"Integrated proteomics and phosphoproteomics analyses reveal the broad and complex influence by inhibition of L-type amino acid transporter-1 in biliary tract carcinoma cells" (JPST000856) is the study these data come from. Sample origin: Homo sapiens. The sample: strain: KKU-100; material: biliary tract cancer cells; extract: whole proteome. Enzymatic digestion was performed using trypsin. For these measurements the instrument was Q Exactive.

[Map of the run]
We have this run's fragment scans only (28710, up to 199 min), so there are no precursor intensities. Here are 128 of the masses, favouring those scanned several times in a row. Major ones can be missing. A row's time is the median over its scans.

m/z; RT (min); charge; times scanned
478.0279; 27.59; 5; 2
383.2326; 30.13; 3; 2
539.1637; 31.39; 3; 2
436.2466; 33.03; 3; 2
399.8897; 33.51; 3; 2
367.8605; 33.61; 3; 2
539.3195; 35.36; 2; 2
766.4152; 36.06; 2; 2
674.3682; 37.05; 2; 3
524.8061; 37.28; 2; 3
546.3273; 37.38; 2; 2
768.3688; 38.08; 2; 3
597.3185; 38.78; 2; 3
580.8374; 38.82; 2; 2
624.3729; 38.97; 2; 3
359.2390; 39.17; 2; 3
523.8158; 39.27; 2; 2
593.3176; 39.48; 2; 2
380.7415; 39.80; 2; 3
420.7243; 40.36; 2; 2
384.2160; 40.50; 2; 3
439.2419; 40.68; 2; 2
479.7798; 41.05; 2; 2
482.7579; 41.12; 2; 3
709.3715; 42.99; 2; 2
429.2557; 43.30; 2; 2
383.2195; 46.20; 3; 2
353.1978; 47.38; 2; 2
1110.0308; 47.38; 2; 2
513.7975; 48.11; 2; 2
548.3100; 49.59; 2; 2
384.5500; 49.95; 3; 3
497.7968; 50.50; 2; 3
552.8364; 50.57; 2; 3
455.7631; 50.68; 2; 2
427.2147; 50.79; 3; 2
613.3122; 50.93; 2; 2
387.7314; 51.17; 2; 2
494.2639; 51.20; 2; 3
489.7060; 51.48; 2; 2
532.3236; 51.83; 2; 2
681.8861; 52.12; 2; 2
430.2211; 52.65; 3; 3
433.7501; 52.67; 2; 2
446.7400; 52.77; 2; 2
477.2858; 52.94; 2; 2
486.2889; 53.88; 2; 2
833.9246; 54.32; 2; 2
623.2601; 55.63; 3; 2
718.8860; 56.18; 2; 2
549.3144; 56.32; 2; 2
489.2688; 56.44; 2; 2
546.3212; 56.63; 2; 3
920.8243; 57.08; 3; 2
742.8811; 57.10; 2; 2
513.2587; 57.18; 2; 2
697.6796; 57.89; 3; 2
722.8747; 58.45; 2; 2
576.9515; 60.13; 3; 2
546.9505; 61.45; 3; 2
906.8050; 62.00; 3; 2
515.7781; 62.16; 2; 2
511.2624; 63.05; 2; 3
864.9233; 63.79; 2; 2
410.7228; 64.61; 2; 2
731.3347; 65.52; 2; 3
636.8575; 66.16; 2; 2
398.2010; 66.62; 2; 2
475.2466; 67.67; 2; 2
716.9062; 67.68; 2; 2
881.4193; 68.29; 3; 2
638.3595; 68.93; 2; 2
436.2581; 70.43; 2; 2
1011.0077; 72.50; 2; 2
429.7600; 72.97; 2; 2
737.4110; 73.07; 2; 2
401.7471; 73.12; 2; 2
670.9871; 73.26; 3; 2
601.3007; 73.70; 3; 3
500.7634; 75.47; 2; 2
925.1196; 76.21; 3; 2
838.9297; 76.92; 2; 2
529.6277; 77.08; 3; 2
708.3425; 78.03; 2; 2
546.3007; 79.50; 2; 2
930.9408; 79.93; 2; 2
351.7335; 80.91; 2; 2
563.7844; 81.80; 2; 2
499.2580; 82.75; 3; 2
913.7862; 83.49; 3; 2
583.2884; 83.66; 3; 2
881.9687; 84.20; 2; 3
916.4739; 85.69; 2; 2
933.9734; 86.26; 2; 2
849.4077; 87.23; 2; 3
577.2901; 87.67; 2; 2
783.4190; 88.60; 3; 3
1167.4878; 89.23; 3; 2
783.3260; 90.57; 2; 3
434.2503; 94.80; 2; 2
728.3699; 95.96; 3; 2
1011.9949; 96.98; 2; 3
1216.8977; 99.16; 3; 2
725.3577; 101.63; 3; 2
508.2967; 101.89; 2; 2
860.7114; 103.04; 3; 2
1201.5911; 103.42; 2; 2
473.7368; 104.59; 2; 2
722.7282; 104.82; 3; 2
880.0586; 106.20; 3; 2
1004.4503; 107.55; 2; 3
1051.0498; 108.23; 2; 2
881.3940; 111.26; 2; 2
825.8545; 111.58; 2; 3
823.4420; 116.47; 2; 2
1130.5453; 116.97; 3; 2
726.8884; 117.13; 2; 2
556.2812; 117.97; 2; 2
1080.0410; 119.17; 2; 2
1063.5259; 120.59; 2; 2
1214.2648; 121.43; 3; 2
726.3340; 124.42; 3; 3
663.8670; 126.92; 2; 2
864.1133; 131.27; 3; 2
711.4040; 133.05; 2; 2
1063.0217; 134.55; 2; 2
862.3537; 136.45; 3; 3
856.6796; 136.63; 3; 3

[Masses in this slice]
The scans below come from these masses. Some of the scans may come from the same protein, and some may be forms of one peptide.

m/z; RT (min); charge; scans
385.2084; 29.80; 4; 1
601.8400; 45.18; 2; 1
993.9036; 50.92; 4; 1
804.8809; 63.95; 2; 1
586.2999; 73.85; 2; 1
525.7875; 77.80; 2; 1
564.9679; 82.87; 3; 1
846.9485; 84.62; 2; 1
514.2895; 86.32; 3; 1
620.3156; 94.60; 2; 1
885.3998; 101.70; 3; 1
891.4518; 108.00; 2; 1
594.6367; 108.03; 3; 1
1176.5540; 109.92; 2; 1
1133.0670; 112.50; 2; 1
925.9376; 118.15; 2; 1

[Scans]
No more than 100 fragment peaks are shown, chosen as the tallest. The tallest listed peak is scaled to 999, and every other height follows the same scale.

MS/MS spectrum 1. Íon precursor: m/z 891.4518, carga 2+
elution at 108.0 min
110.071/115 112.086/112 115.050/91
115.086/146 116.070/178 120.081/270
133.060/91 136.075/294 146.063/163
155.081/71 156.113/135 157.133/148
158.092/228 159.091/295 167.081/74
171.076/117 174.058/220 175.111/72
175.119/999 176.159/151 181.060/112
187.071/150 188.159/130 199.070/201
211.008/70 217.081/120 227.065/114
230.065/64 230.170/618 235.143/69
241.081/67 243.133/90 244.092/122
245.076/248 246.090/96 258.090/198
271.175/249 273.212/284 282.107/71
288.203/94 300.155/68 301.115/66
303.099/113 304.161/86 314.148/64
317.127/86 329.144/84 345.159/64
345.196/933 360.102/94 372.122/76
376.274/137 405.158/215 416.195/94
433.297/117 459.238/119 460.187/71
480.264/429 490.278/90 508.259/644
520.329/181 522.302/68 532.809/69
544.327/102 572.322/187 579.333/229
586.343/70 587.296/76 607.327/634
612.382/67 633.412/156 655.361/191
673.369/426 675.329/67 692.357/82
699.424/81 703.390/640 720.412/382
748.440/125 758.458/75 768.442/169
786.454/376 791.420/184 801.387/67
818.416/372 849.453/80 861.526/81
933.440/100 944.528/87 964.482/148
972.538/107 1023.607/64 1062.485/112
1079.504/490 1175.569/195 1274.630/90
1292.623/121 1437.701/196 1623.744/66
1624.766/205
Peak annotations: y1 +R 175.119 | y2 +I 288.203 | y4 +MA 490.278 | y6 +VN 703.390 | y7 +D 818.416 | y8 +D 933.440 | y9 +E 1062.485 | y10 +I 1175.569 | y11 +V 1274.630 | y12 +Y 1437.701 | b1 +(+229.16)-D 345.196 | b2 +Y 508.259 | b3 +V 607.327 | b4 +I 720.412 | b5 +E 849.453 | b6 +D 964.482 | b7 +D 1079.504 | b9 +VN 1292.623 | y1-NH3 158.092 | y2-NH3 271.175 | y5-NH3 587.296 | y7-NH3 801.387 | a2 480.264 | a3 579.333 | internal ED-CO 217.081 | internal ED-H2O 227.065 | internal IE 243.133 | internal ED 245.076 | internal NM 246.090 | internal NMA 317.127 | internal DVN 329.144 | internal VNM 345.159 | internal EDD 360.102 | internal VNMA 416.195 | internal DVNM 460.187 | Imm-R-NH3 112.086 | Imm-Y 136.075 | whole tag 230.170
Putative peptide: (+229.16)-DYVIEDDVNMAIR
Certainty: 0.99

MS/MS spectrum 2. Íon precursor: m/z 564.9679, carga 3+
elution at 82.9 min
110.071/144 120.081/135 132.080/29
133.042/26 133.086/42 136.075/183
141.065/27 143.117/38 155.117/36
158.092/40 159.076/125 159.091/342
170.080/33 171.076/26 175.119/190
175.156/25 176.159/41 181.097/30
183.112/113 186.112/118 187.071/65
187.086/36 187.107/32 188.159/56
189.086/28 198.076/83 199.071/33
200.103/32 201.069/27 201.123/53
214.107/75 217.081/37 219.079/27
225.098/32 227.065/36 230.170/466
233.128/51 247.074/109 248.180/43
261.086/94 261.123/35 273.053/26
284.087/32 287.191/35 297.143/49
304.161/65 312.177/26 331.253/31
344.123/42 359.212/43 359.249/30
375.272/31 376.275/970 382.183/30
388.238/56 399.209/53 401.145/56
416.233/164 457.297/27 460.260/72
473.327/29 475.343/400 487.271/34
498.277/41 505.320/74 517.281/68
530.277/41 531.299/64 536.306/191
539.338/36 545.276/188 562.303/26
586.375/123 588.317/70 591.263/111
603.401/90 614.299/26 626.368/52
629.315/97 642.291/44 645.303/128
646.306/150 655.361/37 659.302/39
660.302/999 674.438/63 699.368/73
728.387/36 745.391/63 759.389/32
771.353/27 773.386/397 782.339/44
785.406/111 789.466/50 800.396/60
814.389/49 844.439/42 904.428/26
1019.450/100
Peak annotations: y1 +K(+229.16) 376.275 | y2 +V 475.343 | y3 +Q 603.401 | y4 +A 674.438 | y5 +D 789.466 | b1 +(+229.16)-G 287.191 | b2 +E 416.233 | b3 +E 545.276 | b4 +N(+0.98) 660.302 | b5 +L 773.386 | b6 +M 904.428 | b7 +D 1019.450 | y1-NH3 359.249 | y3-NH3 586.375 | b4-H2O 642.291 | a2 388.238 | a3 517.281 | a5 745.391 | internal DA-CO 159.076 | internal DA 187.071 | internal AQ 200.103 | internal MD-CO 219.079 | internal MD 247.074 | whole tag 230.170
Putative peptide: (+229.16)-GEEN(+0.98)LMDAQVK(+229.16)
Certainty: 0.99

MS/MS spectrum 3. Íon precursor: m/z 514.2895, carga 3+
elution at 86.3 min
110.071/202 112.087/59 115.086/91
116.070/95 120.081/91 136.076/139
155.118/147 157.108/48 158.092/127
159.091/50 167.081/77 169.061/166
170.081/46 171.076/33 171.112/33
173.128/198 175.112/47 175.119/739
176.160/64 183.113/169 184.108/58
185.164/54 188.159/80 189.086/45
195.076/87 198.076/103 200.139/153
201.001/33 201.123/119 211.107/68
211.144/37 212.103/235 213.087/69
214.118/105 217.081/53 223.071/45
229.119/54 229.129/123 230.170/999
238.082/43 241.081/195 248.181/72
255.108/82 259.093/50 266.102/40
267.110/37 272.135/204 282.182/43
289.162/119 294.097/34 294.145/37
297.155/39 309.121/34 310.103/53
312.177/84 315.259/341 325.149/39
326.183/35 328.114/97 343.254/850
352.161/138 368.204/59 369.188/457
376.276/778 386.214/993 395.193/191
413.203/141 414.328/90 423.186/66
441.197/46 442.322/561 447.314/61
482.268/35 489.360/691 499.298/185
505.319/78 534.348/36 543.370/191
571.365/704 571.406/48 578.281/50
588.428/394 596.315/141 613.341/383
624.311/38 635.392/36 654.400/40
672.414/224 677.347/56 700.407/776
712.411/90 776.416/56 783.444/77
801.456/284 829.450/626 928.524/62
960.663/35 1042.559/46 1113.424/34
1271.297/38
Peak annotations: y1 +R 175.119 | y2 +N 289.162 | y3 +P 386.214 | y4 +I 499.298 | y5 +N 613.341 | y6 +V 712.411 | b1 +(+229.16)-L 343.254 | b2 +V 442.322 | b3 +E 571.365 | b4 +E 700.407 | b5 +E 829.450 | b6 +V 928.524 | b7 +N 1042.559 | y1-H2O 157.108 | y1-NH3 158.092 | y2-NH3 272.135 | y3-H2O 368.204 | y3-NH3 369.188 | y4-NH3 482.268 | y5-NH3 596.315 | a1 315.259 | a2 414.328 | a3 543.370 | a4 672.414 | a5 801.456 | internal PN-CO 184.108 | internal VE-CO 201.123 | internal VE-H2O 211.107 | internal IP 211.144 | internal PN 212.103 | internal VN 214.118 | internal VE 229.119 | internal EE-H2O 241.081 | internal EE 259.093 | Imm-R-NH3 112.087 | whole tag 230.170
Putative peptide: (+229.16)-LVEEEVNIPNR
Certainty: 0.99

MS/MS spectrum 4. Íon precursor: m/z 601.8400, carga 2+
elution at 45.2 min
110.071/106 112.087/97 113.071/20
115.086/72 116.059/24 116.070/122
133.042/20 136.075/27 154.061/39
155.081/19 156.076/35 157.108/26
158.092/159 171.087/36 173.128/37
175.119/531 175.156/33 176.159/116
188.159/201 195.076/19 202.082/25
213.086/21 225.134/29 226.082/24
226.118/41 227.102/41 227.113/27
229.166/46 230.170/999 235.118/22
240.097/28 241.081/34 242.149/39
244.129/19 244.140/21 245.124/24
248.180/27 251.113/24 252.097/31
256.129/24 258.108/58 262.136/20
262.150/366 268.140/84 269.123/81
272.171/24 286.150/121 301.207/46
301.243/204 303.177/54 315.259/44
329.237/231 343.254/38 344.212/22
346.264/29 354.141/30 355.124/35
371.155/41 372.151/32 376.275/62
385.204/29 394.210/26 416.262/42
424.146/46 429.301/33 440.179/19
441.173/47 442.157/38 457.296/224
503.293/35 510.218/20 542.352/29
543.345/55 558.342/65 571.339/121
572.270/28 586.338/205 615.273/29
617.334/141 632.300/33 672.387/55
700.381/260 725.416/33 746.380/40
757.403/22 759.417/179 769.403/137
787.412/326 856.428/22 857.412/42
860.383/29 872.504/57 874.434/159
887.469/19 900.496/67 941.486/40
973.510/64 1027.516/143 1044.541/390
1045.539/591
Peak annotations: y1 +R 175.119 | y2 +Q 303.177 | y3 +I 416.262 | y4 +S 503.293 | y5 +N 617.334 | y6 +E 746.380 | y7 +Q 874.434 | b1 +(+229.16)-V 329.237 | b2 +Q 457.296 | b3 +E 586.338 | b4 +N 700.381 | b5 +S 787.412 | b6 +I 900.496 | y1-H2O 157.108 | y1-NH3 158.092 | y2-NH3 286.150 | y7-H2O 856.428 | y7-NH3 857.412 | b5-H2O 769.403 | a1 301.243 | a2 429.301 | a3 558.342 | a4 672.387 | a5 759.417 | a6 872.504 | internal QEN-H2O 354.141 | internal QEN 372.151 | Imm-R-NH3 112.087 | whole tag 230.170
Putative peptide: (+229.16)-VQENSIQR
Certainty: 0.99

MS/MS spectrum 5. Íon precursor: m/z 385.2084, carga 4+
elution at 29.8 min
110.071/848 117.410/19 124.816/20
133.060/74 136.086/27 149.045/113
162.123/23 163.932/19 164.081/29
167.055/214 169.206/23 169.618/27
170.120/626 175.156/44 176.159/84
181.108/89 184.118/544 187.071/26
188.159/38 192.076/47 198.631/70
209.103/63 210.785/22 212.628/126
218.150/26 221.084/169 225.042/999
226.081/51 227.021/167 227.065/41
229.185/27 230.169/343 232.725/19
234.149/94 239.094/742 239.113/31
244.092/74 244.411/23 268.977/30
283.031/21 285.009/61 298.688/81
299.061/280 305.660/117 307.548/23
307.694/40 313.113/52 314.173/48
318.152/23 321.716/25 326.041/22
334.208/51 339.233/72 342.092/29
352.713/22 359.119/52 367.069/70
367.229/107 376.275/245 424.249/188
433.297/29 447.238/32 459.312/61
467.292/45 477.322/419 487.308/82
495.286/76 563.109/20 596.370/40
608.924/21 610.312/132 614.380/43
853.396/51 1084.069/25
Peak annotations: y1 +K(+229.16) 376.275 | y2 +T 477.322 | y3 +H 614.380 | y3 2+ 307.694 | b1 +(+229.16)-H 367.229 | b1 2+ 184.118 | b2 +G 424.249 | b2 2+ 212.628 | b3 +A 495.286 | b4 +D 610.312 | b4 2+ 305.660 | b6 +QD 853.396 | y2-H2O 459.312 | y3-H2O 596.370 | y3-H2O 2+ 298.688 | y4-H2O 2+ 334.208 | a1 339.233 | a3 467.292 | internal GAD 244.092 | internal DQD 359.119 | Imm-H 110.071 | whole tag 230.169
Putative peptide: (+229.16)-HGADQDAHTK(+229.16)
Certainty: 0.99

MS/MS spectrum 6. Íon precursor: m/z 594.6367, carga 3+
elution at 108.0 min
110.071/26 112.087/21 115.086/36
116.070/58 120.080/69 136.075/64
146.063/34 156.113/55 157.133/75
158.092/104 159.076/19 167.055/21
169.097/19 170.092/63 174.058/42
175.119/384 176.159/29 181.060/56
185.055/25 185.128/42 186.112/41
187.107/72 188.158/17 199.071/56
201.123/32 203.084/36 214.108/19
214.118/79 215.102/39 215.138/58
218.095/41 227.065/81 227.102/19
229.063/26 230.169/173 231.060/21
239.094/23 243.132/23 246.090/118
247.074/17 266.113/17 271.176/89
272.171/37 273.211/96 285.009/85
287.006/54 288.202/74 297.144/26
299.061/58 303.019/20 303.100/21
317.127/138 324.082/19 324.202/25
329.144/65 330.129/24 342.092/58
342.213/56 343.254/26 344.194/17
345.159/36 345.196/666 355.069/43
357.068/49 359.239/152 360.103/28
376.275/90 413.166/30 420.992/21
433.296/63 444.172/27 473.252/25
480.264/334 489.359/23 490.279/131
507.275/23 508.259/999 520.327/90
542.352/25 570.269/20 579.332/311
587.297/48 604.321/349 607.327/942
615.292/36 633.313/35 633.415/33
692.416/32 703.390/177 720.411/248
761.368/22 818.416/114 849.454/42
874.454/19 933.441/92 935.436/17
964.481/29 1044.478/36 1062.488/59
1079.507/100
The same neutral mass as scan 1, in a different charge state and at about the same time. Shared peaks include that scan's b7, y1, y2, y4, y6, y7, y8 and y9.
Peak annotations: y1 +R 175.119 | y2 +I 288.202 | y3 +A 359.239 | y4 +M 490.279 | y5 +N 604.321 | y6 +V 703.390 | y7 +D 818.416 | y8 +D 933.441 | y9 +E 1062.488 | b1 +(+229.16)-D 345.196 | b2 +Y 508.259 | b3 +V 607.327 | b4 +I 720.411 | b5 +E 849.454 | b6 +D 964.481 | b7 +D 1079.507 | y1-NH3 158.092 | y2-NH3 271.176 | y3-NH3 342.213 | y4-NH3 473.252 | y5-NH3 587.297 | y9-H2O 1044.478 | a2 480.264 | a3 579.332 | a4 692.416 | internal AI-CO 157.133 | internal AI 185.128 | internal DV-CO 187.107 | internal MA 203.084 | internal VN 214.118 | internal DV 215.102 | internal IE-CO 215.138 | internal NM-CO 218.095 | internal DD 231.060 | internal IE 243.132 | internal NM 246.090 | internal NMA 317.127 | internal DVN 329.144 | internal DDV 330.129 | internal EDD-H2O 342.092 | internal VNM 345.159 | internal EDD 360.103 | internal DDVN 444.172 | Imm-R-NH3 112.087 | Imm-Y 136.075 | whole tag 230.169
Putative peptide: (+229.16)-DYVIEDDVNMAIR
Certainty: 0.99

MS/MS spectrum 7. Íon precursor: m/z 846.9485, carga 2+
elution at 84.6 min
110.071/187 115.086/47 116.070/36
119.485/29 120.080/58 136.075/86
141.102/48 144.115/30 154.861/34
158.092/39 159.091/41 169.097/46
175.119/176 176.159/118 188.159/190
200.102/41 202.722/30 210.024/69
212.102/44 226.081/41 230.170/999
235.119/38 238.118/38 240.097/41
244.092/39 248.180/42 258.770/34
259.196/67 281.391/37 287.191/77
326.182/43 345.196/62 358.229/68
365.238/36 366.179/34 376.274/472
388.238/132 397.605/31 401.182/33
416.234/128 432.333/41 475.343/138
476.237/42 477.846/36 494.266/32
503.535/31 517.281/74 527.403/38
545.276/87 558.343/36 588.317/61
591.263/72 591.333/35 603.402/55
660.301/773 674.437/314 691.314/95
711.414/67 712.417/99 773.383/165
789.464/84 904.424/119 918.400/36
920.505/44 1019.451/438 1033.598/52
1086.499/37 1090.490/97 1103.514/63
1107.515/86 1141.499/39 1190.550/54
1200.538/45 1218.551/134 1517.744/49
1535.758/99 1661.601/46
Same neutral mass as scan 2, at another charge, but 2 min later. The peaks in common include scan 2's b5, b6, b7, y1, y2, y3, y4 and y5.
Peak annotations: y1 +K(+229.16) 376.274 | y2 +V 475.343 | y3 +Q 603.402 | y4 +A 674.437 | y5 +D 789.464 | y6 +M 920.505 | y7 +L 1033.598 | b1 +(+229.16)-G 287.191 | b2 +E 416.234 | b3 +E 545.276 | b4 +N(+0.98) 660.301 | b5 +L 773.383 | b6 +M 904.424 | b7 +D 1019.451 | b8 +A 1090.490 | b9 +Q 1218.551 | b9-H2O 1200.538 | a1 259.196 | a2 388.238 | a3 517.281 | a9 1190.550 | internal AQ 200.102 | whole tag 230.170
Putative peptide: (+229.16)-GEEN(+0.98)LMDAQVK(+229.16)
Certainty: 0.99

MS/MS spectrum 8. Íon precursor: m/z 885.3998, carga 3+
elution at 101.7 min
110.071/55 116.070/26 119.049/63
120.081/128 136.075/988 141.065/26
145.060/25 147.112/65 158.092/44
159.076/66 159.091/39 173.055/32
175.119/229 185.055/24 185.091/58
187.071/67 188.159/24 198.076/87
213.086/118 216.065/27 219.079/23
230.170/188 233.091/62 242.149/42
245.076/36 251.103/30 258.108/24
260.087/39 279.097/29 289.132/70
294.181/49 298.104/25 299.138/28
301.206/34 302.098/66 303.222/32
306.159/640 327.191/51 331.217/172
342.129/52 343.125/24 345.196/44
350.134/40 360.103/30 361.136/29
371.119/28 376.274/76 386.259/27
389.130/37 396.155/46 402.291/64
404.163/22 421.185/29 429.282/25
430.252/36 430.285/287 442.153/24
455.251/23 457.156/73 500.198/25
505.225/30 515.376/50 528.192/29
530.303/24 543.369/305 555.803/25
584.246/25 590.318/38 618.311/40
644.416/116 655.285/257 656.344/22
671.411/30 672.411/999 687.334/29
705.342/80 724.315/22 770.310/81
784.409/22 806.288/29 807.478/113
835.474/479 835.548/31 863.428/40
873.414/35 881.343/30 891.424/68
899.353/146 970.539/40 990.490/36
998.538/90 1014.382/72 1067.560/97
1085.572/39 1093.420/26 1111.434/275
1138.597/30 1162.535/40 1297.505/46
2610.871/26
Peak annotations: y1 +R 175.119 | y2 +M 306.159 | y3 +D 421.185 | y4 +Y 584.246 | y5 +A 655.285 | y6 +D 770.310 | y7 +E 899.353 | y8 +D 1014.382 | y9 +P 1111.434 | y11 +GE 1297.505 | b1 +(+229.16)-T 331.217 | b2 +V 430.285 | b3 +I 543.369 | b4 +E 672.411 | b5 +Y 835.474 | b6 +Y 998.538 | b7 +S 1085.572 | y1-NH3 158.092 | y2-NH3 289.132 | y3-NH3 404.163 | y7-H2O 881.343 | y9-H2O 1093.420 | b7-H2O 1067.560 | b8-H2O 1138.597 | a1 303.222 | a2 402.291 | a3 515.376 | a4 644.416 | a5 807.478 | a6 970.539 | internal SA-H2O 141.065 | internal SA 159.076 | internal PD-CO 185.091 | internal GE 187.071 | internal PD 213.086 | internal YS-H2O 233.091 | internal DE 245.076 | internal YS 251.103 | internal YD 279.097 | internal EPD 342.129 | internal DAY 350.134 | internal DED 360.103 | internal PDED 457.156 | internal PDEDA 528.192 | Imm-Y 136.075 | whole tag 230.170
Putative peptide: (+229.16)-TVIEYYSASNGEPDEDAYDMR
Certainty: 0.99

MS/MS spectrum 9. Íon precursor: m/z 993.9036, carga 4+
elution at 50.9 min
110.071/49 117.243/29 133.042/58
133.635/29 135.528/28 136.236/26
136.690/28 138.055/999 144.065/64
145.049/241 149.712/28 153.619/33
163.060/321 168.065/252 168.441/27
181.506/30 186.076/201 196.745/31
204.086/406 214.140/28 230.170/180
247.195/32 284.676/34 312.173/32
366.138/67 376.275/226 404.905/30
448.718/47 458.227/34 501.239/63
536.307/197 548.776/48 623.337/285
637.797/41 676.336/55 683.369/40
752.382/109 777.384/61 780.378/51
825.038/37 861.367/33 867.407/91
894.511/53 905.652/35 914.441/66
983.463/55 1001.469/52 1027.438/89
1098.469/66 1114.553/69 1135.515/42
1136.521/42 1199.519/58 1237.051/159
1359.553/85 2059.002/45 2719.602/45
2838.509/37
Peak annotations: y1 +K(+229.16) 376.275 | y2 +C(+57.02) 536.307 | y3 +S 623.337 | y3 2+ 312.173 | y4 +E 752.382 | y5 +D 867.407 | y6 +C(+57.02) 1027.438 | y7 +A 1098.469 | y8 +T 1199.519 | y9 +C(+57.02) 1359.553 | b5-H2O 780.378 | ox HexNAc fragment 138.055 | ox HexNAc fragment 144.065 | ox HexNAc-2H2O 168.065 | ox HexNAc-H2O 186.076 | ox HexNAc 204.086 | ox HexHexNAc 366.138 | Y1 3+ 825.038 | Y0 2+ 1135.515 | Y1 2+ 1237.051 | Imm-H 110.071 | Imm-C(cam) 133.042 | whole tag 230.170
Putative peptide: (+229.16)-N(+1702.58)ETHSIC(+57.02)TAC(+57.02)DESC(+57.02)K(+229.16)
Certainty: 0.90

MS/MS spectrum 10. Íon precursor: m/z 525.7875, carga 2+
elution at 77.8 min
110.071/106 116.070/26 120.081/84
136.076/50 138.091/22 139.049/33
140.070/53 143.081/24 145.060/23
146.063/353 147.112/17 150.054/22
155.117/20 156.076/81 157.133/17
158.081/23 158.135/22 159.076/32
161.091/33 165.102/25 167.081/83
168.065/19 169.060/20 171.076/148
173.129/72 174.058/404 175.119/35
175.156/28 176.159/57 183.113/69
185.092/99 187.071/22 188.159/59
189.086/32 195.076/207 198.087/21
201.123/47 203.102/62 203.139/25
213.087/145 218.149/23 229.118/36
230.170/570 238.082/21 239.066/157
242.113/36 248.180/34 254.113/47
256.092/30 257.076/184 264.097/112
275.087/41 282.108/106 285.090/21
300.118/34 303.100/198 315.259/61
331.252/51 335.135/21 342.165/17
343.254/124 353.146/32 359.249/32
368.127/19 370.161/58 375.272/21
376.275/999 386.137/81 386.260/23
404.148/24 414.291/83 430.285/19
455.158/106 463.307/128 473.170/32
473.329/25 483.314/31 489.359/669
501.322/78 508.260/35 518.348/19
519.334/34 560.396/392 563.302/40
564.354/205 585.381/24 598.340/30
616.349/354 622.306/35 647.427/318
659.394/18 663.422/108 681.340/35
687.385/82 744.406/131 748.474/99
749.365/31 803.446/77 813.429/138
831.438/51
Peak annotations: y1 +K(+229.16) 376.275 | y2 +L 489.359 | y3 +A 560.396 | y4 +S 647.427 | y5 +T 748.474 | b1 +(+42.01)-M 174.058 | b2 +E 303.100 | b3 +T 404.148 | y1-NH3 359.249 | b2-H2O 285.090 | b3-H2O 386.137 | b4-H2O 473.170 | a1 146.063 | whole tag 230.170
Putative peptide: (+42.01)-METSALK(+229.16)
Certainty: 0.99

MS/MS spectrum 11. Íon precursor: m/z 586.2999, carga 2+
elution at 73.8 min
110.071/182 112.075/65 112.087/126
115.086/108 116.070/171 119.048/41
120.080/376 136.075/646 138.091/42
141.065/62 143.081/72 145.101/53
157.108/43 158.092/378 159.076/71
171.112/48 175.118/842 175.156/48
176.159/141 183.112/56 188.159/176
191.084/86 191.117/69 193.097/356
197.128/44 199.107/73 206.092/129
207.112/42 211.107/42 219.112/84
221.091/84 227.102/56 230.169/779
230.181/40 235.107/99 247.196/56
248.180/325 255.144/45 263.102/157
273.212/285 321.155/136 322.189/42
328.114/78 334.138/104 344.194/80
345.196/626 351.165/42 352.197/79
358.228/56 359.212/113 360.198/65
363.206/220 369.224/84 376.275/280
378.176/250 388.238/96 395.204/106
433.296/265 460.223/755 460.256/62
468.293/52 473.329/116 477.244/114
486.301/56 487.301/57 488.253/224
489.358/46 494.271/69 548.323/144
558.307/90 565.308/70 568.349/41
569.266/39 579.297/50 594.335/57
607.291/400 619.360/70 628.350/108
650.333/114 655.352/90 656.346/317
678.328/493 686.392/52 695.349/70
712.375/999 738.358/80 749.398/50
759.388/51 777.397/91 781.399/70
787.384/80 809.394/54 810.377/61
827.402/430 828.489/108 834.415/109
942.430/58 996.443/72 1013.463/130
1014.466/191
Peak annotations: y1 +R 175.118 | y3 +GY 395.204 | y4 +V 494.271 | y5 +A 565.308 | y6 +F 712.375 | y7 +N(+0.98) 827.402 | b1 +(+229.16)-N(+0.98) 345.196 | b2 +N(+0.98) 460.223 | b3 +F 607.291 | b4 +A 678.328 | b5 +V 777.397 | b6 +G 834.415 | y1-H2O 157.108 | y1-NH3 158.092 | y2-NH3 321.155 | y3-NH3 378.176 | y4-NH3 477.244 | y6-NH3 695.349 | y7-NH3 810.377 | b5-H2O 759.388 | a3 579.297 | a4 650.333 | a5 749.398 | internal AV 171.112 | internal FA-CO 191.117 | internal GY-CO 193.097 | internal FA 219.112 | internal GY 221.091 | internal N(+0.98)F-CO 235.107 | internal N(+0.98)F 263.102 | internal N(+0.98)FA 334.138 | Imm-R-NH3 112.087 | Imm-F 120.080 | Imm-Y 136.075 | whole tag 230.169
Putative peptide: (+229.16)-N(+0.98)N(+0.98)FAVGYR
Certainty: 0.99

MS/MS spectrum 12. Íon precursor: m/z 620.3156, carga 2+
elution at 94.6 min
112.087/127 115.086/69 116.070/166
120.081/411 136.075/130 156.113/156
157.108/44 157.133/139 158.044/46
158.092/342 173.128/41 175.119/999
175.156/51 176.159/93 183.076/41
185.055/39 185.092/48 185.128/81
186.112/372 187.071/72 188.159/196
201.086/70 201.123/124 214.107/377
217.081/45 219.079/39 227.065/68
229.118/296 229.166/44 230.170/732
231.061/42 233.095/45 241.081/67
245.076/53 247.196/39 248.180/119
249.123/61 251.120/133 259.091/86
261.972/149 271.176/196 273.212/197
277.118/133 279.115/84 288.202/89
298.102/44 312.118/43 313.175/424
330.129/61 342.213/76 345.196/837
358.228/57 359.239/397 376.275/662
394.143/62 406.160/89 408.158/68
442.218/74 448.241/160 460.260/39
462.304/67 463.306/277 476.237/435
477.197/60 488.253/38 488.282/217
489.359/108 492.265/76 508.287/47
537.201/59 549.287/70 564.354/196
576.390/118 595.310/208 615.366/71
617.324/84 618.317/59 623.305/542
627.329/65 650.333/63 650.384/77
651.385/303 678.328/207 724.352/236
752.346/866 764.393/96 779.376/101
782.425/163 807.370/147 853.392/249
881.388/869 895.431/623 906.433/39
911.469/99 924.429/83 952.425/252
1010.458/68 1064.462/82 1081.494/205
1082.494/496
Peak annotations: y1 +R 175.119 | y2 +L 288.202 | y3 +A 359.239 | y4 +E 488.282 | y5 +E 617.324 | y6 +F 764.393 | y7 +M 895.431 | b1 +(+229.16)-D 345.196 | b2 +M 476.237 | b3 +F 623.305 | b4 +E 752.346 | b5 +E 881.388 | b6 +A 952.425 | y1-H2O 157.108 | y1-NH3 158.092 | y2-NH3 271.176 | y3-NH3 342.213 | a2 448.241 | a3 595.310 | a4 724.352 | a5 853.392 | a6 924.429 | internal AL-CO 157.133 | internal EA-H2O 183.076 | internal AL 185.128 | internal EA 201.086 | internal EE-H2O 241.081 | internal FE-CO 249.123 | internal MF-CO 251.120 | internal EE 259.091 | internal FE 277.118 | internal MF 279.115 | internal EEA-H2O 312.118 | internal EEA 330.129 | internal FEE 406.160 | internal MFE 408.158 | internal FEEA 477.197 | internal MFEE 537.201 | Imm-R-NH3 112.087 | Imm-F 120.081 | whole tag 230.170
Putative peptide: (+229.16)-DMFEEALR
Certainty: 0.99

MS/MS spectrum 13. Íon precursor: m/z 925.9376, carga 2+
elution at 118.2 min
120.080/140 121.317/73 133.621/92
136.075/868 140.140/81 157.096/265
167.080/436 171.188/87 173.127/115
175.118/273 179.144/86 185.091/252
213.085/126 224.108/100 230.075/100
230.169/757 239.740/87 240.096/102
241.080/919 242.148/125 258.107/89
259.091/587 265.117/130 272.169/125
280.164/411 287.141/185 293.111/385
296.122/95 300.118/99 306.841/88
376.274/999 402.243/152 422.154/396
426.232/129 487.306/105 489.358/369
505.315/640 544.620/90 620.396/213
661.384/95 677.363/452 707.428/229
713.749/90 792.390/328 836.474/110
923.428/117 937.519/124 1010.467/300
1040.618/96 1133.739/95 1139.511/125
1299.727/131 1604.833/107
Peak annotations: y1 +K(+229.16) 376.274 | y2 +E 505.315 | y4 +GD 677.363 | y5 +D 792.390 | y6 +M 923.428 | y7 +S 1010.467 | y8 +E 1139.511 | b2 +(+42.01)-ML 287.141 | y2-H2O 487.306 | internal PSLQ 426.232 | whole tag 230.169
Putative peptide: (+42.01)-MLPSLQESMDGDEK(+229.16)
Certainty: 0.99

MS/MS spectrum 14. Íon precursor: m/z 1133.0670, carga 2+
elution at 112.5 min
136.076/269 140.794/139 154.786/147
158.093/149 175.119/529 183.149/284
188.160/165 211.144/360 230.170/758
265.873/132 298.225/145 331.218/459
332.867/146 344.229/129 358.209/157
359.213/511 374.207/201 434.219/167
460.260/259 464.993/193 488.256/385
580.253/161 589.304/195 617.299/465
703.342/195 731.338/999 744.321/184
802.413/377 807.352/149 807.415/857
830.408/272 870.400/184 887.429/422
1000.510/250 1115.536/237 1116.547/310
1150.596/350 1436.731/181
Peak annotations: y1 +R 175.119 | y3 +MQ 434.219 | y6 +PLY 807.415 | y9 +ITE 1150.596 | b1 +(+229.16)-E 359.213 | b2 +E 488.256 | b3 +E 617.299 | b4 +N 731.338 | b5 +V 830.408 | b6 +G 887.429 | b7 +I 1000.510 | b8 +D 1115.536 | y1-NH3 158.093 | y4-NH3 580.253 | b6-NH3 870.400 | a1 331.218 | a2 460.260 | a3 589.304 | a4 703.342 | a5 802.413 | internal PL-CO 183.149 | internal PL 211.144 | internal PLY 374.207 | Imm-Y 136.076 | whole tag 230.170 | b8 iso1 1116.547
Putative peptide: (+229.16)-EEENVGIDITEPLYMQR
Certainty: 0.99

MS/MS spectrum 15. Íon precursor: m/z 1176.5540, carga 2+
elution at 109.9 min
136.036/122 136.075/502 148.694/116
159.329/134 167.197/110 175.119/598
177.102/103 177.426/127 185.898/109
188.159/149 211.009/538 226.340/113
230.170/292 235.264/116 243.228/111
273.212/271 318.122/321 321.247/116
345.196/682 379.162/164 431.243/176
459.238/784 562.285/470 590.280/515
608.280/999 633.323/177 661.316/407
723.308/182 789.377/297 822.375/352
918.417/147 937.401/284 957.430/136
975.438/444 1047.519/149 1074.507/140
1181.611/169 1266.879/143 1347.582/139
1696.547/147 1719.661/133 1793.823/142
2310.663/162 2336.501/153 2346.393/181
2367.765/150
Peak annotations: y1 +R 175.119 | y5 608.280 | y6 +D 723.308 | y7 +V 822.375 | y8 +D 937.401 | b1 +(+229.16)-D 345.196 | b2 +N 459.238 | b3 +M 590.280 | b4 +A 661.316 | b5 +Q 789.377 | b6 +E 918.417 | b7 +G 975.438 | b8 +V 1074.507 | y2-NH3 318.122 | b7-H2O 957.430 | a2 431.243 | a3 562.285 | a4 633.323 | whole tag 230.170
Putative peptide: (+229.16)-DNMAQEGVILDDVDSSVC(+57.02)R
Certainty: 0.99

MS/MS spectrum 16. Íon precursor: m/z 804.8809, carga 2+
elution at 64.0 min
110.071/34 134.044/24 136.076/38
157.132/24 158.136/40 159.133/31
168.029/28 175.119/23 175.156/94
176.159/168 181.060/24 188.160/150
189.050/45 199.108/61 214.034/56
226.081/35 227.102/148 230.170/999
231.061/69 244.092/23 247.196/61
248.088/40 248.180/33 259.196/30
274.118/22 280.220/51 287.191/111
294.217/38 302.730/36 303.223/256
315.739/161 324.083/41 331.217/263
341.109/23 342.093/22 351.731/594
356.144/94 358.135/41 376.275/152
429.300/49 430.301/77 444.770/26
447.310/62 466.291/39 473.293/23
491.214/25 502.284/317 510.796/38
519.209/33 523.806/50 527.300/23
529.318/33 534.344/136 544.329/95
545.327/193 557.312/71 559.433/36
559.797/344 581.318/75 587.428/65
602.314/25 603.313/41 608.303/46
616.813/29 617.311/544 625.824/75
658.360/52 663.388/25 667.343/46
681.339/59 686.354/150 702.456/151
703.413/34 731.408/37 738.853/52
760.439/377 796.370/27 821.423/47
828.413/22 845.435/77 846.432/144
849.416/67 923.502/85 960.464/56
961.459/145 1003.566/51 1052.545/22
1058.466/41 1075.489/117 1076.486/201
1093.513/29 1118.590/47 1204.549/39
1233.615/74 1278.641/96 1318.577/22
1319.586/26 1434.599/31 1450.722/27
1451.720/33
Peak annotations: y1 +D 134.044 | y2 +N 248.088 | b1 +(+229.16)-K(+229.16) 587.428 | b2 +D 702.456 | b4 +WD 1003.566 | b4 2+ 502.284 | b5 +D 1118.590 | b5 2+ 559.797 | b6 +D 1233.615 | b6 2+ 617.311 | b7 2+ +Q 681.339 | y2-NH3 231.061 | y3-H2O 358.135 | b6-H2O 2+ 608.303 | a1 559.433 | precursor-NH3 2+ 796.370 | whole tag 230.170
Putative peptide: (+229.16)-K(+229.16)DWDDDQND
Certainty: 0.85

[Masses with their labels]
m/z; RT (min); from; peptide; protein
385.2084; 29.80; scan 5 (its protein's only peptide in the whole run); (+229.16)-HGADQDAHTK(+229.16); ANK2 (rests on one peptide)
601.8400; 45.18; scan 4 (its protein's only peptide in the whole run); (+229.16)-VQENSIQR; METTL2A (or a close relative) (rests on one peptide)
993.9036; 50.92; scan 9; (+229.16)-N(+1702.58)ETHSIC(+57.02)TAC(+57.02)DESC(+57.02)K(+229.16); CRELD2
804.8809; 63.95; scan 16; (+229.16)-K(+229.16)DWDDDQND; CCT8
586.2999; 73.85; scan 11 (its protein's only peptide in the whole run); (+229.16)-N(+0.98)N(+0.98)FAVGYR; VDAC2 (rests on one peptide)
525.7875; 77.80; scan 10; (+42.01)-METSALK(+229.16); RFC5
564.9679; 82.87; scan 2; (+229.16)-GEEN(+0.98)LMDAQVK(+229.16); CCT8
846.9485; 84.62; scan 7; (+229.16)-GEEN(+0.98)LMDAQVK(+229.16); CCT8
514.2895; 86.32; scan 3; (+229.16)-LVEEEVNIPNR; MAT2B
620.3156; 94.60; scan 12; (+229.16)-DMFEEALR; MCM4
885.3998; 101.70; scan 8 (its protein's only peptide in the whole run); (+229.16)-TVIEYYSASNGEPDEDAYDMR; NAA20 (rests on one peptide)
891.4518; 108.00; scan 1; (+229.16)-DYVIEDDVNMAIR; MCM2
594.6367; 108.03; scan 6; (+229.16)-DYVIEDDVNMAIR; MCM2
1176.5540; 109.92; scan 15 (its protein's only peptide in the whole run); (+229.16)-DNMAQEGVILDDVDSSVC(+57.02)R; NTMT1 (rests on one peptide)
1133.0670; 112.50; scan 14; (+229.16)-EEENVGIDITEPLYMQR; MCM4
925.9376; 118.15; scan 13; (+42.01)-MLPSLQESMDGDEK(+229.16); C17orf75

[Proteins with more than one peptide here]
- Scans 2, 7 and 16: 2 peptides of T-complex protein 1 subunit theta (CCT8, P50990). These scans cover residues 271-281 and 540-548 of its 548 residues.
- Scans 12 and 14: 2 peptides of DNA replication licensing factor MCM4 (MCM4, P33991). These scans cover residues 180-196 and 838-845 of its 863 residues.